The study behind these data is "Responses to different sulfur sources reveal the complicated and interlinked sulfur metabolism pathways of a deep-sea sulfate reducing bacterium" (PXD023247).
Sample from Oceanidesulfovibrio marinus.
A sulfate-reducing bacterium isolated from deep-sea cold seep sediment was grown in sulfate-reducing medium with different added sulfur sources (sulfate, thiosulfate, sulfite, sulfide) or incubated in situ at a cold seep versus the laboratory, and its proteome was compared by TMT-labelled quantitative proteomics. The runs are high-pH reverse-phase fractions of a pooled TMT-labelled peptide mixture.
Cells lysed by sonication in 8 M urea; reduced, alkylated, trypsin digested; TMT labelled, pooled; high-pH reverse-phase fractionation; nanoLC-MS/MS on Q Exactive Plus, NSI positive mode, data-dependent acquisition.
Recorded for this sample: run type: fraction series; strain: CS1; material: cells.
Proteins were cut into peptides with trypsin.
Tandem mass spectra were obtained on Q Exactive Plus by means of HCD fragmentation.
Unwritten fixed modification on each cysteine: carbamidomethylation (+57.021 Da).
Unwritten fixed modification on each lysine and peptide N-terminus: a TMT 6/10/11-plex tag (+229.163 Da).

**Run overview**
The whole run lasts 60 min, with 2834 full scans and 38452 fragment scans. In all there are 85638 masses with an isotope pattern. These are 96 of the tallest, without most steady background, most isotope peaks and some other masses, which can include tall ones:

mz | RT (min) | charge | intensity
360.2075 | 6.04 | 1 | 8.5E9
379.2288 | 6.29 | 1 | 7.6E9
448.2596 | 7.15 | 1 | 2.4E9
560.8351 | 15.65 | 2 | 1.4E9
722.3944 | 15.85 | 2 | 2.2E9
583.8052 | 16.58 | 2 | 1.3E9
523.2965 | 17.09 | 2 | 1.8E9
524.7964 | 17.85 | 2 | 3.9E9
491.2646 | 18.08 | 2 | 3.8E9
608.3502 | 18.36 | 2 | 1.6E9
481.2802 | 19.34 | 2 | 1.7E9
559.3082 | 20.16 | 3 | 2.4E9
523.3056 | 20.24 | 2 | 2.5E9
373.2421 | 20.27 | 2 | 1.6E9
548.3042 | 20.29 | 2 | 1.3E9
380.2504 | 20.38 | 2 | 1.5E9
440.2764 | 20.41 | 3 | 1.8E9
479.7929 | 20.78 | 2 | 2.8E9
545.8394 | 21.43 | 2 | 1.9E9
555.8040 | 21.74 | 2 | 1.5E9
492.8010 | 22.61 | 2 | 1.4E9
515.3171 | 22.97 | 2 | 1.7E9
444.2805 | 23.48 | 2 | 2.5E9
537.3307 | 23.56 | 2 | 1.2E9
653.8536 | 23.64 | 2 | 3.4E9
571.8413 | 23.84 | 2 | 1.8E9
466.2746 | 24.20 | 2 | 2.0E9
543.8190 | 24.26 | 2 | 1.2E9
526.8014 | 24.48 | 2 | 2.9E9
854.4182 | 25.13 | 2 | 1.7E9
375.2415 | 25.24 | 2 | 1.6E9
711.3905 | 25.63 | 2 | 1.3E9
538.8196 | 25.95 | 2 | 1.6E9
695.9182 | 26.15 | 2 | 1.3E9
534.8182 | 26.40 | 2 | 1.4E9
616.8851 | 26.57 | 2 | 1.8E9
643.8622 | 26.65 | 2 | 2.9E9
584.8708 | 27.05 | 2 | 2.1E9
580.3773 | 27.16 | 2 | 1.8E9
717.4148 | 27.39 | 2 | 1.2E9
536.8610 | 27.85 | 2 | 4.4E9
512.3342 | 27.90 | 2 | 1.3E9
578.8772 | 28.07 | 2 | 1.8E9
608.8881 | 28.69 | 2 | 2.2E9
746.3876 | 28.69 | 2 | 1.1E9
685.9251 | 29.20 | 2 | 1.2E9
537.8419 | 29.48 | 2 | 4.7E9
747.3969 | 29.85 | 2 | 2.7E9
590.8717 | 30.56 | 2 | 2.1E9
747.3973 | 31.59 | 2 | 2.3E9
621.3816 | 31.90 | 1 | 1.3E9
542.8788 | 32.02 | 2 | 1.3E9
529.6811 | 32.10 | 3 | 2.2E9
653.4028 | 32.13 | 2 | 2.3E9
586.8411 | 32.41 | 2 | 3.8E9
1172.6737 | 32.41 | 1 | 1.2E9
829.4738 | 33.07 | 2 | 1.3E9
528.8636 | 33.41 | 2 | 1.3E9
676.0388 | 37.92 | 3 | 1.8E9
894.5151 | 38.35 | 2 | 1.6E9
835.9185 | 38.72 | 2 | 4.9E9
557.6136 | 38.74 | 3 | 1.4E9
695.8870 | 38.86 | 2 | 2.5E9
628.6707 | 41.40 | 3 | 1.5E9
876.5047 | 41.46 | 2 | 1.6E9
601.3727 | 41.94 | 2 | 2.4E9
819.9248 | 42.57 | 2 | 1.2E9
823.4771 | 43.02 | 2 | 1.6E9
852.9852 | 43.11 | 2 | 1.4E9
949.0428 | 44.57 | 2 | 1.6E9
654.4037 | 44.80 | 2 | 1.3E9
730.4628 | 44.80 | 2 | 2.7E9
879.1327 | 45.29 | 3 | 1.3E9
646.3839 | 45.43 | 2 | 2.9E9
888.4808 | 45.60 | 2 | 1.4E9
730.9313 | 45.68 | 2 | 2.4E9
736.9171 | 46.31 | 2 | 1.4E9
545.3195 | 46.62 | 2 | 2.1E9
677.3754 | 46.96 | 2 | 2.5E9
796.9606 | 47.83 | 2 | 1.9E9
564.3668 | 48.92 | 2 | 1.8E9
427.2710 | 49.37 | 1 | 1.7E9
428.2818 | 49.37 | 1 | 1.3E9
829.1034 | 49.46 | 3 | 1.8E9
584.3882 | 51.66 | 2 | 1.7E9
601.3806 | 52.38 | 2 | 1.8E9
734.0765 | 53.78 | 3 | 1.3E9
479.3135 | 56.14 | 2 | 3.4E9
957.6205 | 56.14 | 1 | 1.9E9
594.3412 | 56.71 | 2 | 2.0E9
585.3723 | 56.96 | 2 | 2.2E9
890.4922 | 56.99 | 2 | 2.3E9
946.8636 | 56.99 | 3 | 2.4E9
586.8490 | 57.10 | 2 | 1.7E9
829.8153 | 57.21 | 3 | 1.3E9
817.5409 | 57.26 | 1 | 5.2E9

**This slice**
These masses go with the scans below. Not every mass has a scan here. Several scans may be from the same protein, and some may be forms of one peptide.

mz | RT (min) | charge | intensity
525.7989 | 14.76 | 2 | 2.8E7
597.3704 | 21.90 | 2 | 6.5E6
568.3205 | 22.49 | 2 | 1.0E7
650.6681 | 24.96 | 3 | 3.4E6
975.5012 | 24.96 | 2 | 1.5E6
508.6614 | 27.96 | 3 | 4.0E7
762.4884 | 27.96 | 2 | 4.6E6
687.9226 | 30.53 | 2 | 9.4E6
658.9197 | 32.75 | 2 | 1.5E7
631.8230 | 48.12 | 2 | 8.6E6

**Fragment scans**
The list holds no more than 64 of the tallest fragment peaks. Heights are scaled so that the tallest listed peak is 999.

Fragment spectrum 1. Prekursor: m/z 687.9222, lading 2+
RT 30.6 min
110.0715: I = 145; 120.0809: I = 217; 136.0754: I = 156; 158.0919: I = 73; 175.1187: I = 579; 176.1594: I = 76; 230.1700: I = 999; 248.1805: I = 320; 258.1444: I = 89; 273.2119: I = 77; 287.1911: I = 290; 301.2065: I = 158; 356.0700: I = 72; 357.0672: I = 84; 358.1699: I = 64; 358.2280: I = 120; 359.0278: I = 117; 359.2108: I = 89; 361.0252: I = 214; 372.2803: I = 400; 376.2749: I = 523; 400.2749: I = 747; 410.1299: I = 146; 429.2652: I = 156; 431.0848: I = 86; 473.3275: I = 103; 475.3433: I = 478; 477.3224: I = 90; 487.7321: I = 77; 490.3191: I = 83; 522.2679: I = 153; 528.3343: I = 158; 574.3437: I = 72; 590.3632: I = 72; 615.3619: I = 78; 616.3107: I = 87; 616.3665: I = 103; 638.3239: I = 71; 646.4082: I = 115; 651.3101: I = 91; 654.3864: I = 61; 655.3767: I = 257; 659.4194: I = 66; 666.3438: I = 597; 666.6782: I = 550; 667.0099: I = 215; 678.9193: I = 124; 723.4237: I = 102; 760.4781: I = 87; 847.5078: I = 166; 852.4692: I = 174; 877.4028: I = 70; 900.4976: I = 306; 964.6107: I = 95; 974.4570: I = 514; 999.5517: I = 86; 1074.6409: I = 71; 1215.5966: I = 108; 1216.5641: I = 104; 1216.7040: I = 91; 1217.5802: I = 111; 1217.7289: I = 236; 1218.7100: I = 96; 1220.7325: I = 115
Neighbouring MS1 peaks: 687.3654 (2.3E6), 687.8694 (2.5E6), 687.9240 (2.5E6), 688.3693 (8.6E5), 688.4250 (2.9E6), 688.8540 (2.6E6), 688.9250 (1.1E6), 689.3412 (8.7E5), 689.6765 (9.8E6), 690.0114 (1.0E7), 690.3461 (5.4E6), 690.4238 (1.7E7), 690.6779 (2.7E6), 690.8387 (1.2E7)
Proposed sequence: AGAVSGLDVK
Posterior probability: 99%
Source protein: Sensory/regulatory protein RpfC (DQK91_09240, A0A6P1ZGW1)
Peak labels: intact tag (230.1700); internal AVS (258.1444); a1 (273.2119); b1 (301.2065); b2 (358.2280); y1 (376.2749); b3 (429.2652); y2 (475.3433); b4 (528.3343); b5 (615.3619); precursor-H2O++ (678.9193); y5 (760.4781); y6 (847.5078); b8 (900.4976); y9 (1074.6409)
Apparently also in the isolation window: GLPPEEFAER [z=2] - y1 (175.1187); b2 (400.2749); y4 (522.2679); y5 (651.3101); b5 (723.4237); b6 (852.4692); y7 (877.4028); y8 (974.4570)

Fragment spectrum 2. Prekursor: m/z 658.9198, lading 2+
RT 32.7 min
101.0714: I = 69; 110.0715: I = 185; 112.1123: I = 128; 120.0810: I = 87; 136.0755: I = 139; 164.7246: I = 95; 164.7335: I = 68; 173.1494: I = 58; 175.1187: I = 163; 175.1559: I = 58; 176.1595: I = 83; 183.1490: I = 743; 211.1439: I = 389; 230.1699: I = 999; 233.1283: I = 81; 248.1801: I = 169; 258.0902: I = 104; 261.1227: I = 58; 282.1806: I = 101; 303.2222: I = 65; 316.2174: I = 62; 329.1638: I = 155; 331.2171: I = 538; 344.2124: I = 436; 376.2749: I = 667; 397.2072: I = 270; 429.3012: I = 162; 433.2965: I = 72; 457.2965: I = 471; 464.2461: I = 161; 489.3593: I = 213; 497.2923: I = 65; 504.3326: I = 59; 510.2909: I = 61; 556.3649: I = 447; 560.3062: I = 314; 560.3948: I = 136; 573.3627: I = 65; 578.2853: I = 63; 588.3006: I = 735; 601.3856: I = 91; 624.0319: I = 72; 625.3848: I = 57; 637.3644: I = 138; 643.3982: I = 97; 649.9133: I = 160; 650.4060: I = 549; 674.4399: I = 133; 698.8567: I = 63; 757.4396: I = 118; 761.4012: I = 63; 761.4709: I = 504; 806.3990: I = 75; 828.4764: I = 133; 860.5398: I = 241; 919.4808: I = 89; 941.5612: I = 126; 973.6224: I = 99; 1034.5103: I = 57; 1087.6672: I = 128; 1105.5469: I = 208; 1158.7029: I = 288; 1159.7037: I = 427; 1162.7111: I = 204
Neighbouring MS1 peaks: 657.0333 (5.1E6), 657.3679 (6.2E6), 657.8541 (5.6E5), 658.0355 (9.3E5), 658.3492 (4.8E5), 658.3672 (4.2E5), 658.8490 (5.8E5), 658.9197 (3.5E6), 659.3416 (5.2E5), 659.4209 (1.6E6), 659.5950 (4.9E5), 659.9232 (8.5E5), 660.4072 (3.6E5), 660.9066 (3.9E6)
Proposed sequence: NLVSNALK
Posterior probability: 99%
Source protein: Sensory/regulatory protein RpfC (DQK91_09240, A0A6P1ZGW1)
Peak labels: intact tag (230.1699); a1 (316.2174); b1 (344.2124); y1 (376.2749); a2 (429.3012); b2 (457.2965); y2 (489.3593); b3 (556.3649); y3 (560.3948); b4-H2O (625.3848); b4 (643.3982); precursor-H2O++ (649.9133); precursor-NH3++ (650.4060); y4 (674.4399); b5 (757.4396); y5 (761.4709); b6 (828.4764); y6 (860.5398); b7 (941.5612); y7 (973.6224)

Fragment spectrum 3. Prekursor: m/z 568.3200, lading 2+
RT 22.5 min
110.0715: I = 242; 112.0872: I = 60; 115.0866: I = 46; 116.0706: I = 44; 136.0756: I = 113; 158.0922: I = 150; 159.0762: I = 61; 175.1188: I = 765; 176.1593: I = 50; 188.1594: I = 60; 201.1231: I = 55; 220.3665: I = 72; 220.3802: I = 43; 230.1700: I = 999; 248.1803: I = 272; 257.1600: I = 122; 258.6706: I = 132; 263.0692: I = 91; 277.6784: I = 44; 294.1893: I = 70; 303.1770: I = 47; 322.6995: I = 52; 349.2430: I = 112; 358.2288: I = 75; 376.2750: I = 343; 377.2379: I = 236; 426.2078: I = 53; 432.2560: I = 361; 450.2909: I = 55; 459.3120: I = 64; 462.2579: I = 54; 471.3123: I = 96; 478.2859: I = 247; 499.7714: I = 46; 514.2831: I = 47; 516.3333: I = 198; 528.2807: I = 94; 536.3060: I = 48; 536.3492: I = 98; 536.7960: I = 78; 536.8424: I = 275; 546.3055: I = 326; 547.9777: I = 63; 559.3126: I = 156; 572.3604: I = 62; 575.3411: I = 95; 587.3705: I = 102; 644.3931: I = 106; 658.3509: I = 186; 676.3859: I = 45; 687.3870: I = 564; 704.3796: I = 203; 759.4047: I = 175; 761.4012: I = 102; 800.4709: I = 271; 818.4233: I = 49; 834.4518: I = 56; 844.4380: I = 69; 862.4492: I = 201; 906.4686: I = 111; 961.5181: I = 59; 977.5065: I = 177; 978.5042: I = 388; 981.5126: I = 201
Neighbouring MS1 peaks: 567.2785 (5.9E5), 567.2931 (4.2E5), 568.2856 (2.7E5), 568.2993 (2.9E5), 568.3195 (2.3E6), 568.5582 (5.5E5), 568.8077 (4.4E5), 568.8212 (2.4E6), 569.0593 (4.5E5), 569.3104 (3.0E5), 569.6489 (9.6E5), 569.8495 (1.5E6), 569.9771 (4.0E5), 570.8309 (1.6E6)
Proposed sequence: FTPEGTVR
Posterior probability: 99%
Source protein: Sensory/regulatory protein RpfC (DQK91_09240, A0A6P1ZGW1)
Peak labels: Imm-R-NH3 (112.0872); y1-NH3 (158.0922); y1 (175.1188); intact tag (230.1700); y2-NH3 (257.1600); a1 (349.2430); b1 (377.2379); y4 (432.2560); a2 (450.2909); b2 (478.2859); precursor-H2O++ (559.3126); b3 (575.3411); y6 (658.3509); a4 (676.3859); b4 (704.3796); y7 (759.4047); b5 (761.4012); a6 (834.4518); b6-H2O (844.4380); b6 (862.4492); b7 (961.5181)

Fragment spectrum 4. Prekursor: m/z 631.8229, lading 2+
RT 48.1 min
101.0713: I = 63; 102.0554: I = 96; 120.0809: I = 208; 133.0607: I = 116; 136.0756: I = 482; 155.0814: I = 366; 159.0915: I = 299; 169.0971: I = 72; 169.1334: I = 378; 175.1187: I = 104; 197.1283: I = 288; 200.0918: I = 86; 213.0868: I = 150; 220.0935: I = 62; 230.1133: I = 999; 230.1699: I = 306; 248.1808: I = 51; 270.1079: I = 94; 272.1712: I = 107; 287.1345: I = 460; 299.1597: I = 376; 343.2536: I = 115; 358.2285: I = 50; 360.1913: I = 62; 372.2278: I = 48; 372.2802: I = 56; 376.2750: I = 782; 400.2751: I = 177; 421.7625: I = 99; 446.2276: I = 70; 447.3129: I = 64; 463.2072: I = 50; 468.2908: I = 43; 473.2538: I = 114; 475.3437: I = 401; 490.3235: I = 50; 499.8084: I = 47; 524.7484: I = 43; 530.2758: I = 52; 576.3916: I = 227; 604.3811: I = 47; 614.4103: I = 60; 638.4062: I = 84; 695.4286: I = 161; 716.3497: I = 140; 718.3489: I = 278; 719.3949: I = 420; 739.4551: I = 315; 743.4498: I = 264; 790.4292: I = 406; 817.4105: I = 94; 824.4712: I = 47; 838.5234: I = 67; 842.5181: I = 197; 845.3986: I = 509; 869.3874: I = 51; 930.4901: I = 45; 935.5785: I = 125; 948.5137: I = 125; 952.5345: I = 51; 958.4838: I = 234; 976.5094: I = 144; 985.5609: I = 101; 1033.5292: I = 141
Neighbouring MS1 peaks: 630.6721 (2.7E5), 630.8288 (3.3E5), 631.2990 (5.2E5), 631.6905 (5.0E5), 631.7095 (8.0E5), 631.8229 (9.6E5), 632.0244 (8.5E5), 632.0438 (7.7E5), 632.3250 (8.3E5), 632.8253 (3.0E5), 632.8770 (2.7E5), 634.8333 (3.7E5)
Proposed sequence: LFNDAWGPN
Posterior probability: 99%
Source protein: N-acetyltransferase domain-containing protein (E8L03_00510, A0ABX6NA78)
Peak labels: Imm-F (120.0809); y1 (133.0607); Imm-W (159.0915); y2-NH3 (213.0868); y2 (230.1133); intact tag (230.1699); y3-NH3 (270.1079); y3 (287.1345); b1 (343.2536); b2 (490.3235); b4 (719.3949); b5 (790.4292); a6 (948.5137); b6 (976.5094); b7 (1033.5292)

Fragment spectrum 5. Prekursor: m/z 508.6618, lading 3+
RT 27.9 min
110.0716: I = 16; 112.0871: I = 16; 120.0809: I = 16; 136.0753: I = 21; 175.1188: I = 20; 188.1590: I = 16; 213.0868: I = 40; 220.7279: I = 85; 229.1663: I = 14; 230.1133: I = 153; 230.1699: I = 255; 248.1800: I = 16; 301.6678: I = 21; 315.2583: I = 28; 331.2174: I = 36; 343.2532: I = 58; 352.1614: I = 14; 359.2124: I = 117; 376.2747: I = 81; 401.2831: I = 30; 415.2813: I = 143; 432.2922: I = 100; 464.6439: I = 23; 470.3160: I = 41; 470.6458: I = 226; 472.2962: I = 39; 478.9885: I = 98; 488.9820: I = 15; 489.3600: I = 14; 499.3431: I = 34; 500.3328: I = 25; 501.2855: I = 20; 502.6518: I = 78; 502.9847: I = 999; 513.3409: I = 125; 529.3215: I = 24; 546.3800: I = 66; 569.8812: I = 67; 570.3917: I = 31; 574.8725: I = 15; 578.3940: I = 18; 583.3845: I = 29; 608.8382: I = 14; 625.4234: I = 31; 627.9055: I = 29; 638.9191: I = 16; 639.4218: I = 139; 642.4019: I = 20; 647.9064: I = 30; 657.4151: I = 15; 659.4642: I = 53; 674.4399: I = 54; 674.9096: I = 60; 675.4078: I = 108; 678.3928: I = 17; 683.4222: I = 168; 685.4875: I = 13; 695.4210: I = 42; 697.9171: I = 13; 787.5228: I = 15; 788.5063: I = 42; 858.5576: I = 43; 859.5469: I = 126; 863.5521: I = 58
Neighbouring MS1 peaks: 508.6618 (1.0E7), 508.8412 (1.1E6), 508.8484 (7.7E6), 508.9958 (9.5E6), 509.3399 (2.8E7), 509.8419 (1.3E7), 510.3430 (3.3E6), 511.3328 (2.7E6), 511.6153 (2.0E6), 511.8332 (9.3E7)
Proposed sequence: ELKPVLRPN
Posterior probability: 98%
Source protein: N-acetyltransferase domain-containing protein (E8L03_00510, A0ABX6NA78)
Peak labels: Imm-R-NH3 (112.0871); y2-NH3 (213.0868); y2 (230.1133); intact tag (230.1699); a1 (331.2174); b1 (359.2124); b3++ (415.2813); b2 (472.2962); precursor-H2O+++ (502.6518); precursor-NH3+++ (502.9847); b5++ (513.3409); b6++ (569.8812); y8-NH3++ (574.8725); y8++ (583.3845); b7-NH3++ (639.4218); y6-NH3 (678.3928); y6 (695.4210)

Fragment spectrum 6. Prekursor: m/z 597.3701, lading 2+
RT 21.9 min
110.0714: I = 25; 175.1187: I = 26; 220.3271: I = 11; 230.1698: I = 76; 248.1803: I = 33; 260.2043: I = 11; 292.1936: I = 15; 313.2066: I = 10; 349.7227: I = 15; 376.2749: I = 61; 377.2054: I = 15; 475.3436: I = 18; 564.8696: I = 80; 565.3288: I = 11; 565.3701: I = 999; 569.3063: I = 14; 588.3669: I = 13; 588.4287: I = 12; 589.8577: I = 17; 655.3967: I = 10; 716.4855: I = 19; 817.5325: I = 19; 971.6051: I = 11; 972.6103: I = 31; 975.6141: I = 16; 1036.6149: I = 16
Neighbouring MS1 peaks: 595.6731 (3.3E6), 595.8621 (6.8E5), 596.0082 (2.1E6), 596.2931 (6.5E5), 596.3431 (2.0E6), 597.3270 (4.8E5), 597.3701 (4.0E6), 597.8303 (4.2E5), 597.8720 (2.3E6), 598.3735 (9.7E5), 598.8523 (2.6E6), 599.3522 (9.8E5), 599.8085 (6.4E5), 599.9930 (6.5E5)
Proposed sequence: M(+15.99)ATVAVK
Posterior probability: 60%
Source protein: Glycine reductase (E8L03_00885, A0ABX6NAE7), if the peptide is right
Peak labels: intact tag (230.1698); y1 (376.2749); b1 (377.2054); y2 (475.3436); precursor-CH4SO++ (565.3701); precursor-H2O++ (588.3669); b5-CH4SO (655.3967); y6 (817.5325)

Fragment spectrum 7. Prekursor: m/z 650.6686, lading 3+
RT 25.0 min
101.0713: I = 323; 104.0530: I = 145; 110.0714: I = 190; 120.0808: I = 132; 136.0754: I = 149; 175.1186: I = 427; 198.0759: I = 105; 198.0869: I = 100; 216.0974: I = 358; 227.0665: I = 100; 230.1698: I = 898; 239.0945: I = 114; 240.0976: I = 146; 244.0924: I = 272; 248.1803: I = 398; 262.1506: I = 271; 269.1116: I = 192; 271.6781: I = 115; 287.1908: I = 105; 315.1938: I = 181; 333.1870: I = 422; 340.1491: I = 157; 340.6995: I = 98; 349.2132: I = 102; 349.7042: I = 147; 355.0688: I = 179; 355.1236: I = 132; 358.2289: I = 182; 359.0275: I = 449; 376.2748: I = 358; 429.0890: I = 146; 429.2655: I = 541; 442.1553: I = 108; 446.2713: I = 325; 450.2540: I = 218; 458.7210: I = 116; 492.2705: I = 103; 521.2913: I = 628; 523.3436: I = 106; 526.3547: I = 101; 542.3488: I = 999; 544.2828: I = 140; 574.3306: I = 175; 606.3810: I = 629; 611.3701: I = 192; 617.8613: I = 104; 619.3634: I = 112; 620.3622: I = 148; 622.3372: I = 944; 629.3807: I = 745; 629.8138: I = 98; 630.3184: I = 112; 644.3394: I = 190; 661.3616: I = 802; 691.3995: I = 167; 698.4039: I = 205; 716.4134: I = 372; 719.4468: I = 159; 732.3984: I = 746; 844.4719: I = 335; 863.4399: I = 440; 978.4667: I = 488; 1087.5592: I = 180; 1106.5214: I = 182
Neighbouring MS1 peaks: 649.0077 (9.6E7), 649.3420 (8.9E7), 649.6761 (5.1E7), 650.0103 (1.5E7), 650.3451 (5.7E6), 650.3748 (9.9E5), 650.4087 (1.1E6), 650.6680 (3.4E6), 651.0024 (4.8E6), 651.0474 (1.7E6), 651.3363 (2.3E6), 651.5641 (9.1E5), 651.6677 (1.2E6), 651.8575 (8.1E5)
Proposed sequence: QALSSQQDMASQIASR
Posterior probability: 99%
Source protein: Sensory/regulatory protein RpfC (DQK91_09240, A0A6P1ZGW1)
Peak labels: Imm-Q (101.0713); Imm-M (104.0530); y1 (175.1186); internal SQ-H2O (198.0869); internal SQ (216.0974); intact tag (230.1698); internal QD (244.0924); y2 (262.1506); y3 (333.1870); b1 (358.2289); b2 (429.2655); y4 (446.2713); b3 (542.3488); y5 (574.3306); b4-H2O (611.3701); b4 (629.3807); y6-NH3 (644.3394); y6 (661.3616); b5-H2O (698.4039); b5 (716.4134); y7 (732.3984); b6 (844.4719); y8 (863.4399); y9 (978.4667); b8 (1087.5592); y10 (1106.5214)

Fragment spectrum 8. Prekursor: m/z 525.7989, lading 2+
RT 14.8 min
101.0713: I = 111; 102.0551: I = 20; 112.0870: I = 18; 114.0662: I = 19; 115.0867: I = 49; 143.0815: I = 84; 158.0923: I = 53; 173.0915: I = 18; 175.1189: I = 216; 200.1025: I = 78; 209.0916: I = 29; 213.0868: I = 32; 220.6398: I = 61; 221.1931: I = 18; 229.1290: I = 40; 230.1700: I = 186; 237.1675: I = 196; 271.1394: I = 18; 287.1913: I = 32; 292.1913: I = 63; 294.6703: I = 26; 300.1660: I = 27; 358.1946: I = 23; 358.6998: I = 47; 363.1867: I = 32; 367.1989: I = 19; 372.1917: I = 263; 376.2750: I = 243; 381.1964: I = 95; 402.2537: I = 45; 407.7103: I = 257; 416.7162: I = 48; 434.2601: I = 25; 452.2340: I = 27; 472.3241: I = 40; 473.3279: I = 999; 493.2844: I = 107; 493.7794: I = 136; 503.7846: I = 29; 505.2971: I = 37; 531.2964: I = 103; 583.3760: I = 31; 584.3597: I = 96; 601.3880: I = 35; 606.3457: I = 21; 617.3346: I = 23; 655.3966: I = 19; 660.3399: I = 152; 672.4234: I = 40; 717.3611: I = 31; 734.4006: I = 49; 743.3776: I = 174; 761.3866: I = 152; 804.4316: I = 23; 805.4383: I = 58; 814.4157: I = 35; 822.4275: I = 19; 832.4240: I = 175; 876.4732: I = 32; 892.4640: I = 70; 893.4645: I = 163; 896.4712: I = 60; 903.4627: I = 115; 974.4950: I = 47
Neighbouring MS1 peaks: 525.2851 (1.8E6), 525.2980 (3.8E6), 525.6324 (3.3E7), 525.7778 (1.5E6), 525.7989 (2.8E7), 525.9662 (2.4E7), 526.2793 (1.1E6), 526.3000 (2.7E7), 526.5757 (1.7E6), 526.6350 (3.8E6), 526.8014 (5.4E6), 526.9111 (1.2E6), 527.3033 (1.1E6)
Proposed sequence: GFATQAAR
Posterior probability: 90%
Source protein: Sensory/regulatory protein RpfC (DQK91_09240, A0A6P1ZGW1)
Peak labels: Imm-Q (101.0713); Imm-R-NH3 (112.0870); y1-NH3 (158.0923); y1 (175.1189); y2-NH3 (229.1290); intact tag (230.1700); b1 (287.1913); y3-NH3 (300.1660); b2 (434.2601); b3 (505.2971); b4 (606.3457); y6 (617.3346); b5 (734.4006); b6 (805.4383); b7 (876.4732)

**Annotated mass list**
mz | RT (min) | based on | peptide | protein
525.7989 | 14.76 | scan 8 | GFATQAAR | Sensory/regulatory protein RpfC (A0A6P1ZGW1)
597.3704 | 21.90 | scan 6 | M(+15.99)ATVAVK (uncertain) | Glycine reductase (A0ABX6NAE7), if the peptide is right
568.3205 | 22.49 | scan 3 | FTPEGTVR | Sensory/regulatory protein RpfC (A0A6P1ZGW1)
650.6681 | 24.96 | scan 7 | QALSSQQDMASQIASR | Sensory/regulatory protein RpfC (A0A6P1ZGW1)
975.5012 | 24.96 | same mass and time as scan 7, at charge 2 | QALSSQQDMASQIASR | Sensory/regulatory protein RpfC (A0A6P1ZGW1)
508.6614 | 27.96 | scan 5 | ELKPVLRPN | N-acetyltransferase domain-containing protein (A0ABX6NA78)
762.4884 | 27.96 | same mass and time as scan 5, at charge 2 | ELKPVLRPN | N-acetyltransferase domain-containing protein (A0ABX6NA78)
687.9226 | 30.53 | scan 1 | AGAVSGLDVK | Sensory/regulatory protein RpfC (A0A6P1ZGW1)
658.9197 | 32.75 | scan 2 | NLVSNALK | Sensory/regulatory protein RpfC (A0A6P1ZGW1)
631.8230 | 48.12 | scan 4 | LFNDAWGPN | N-acetyltransferase domain-containing protein (A0ABX6NA78)

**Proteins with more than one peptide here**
- Scans 1, 2, 3, 7 and 8: 5 peptides of Sensory/regulatory protein RpfC (DQK91_09240, A0A6P1ZGW1). These scans cover residues 73-88, 619-626, 656-671 and 856-865 of its 916 residues.
- Scans 4 and 5: 2 peptides of N-acetyltransferase domain-containing protein (E8L03_00510, A0ABX6NA78). These scans cover residues 221-229 and 246-254 of its 379 residues.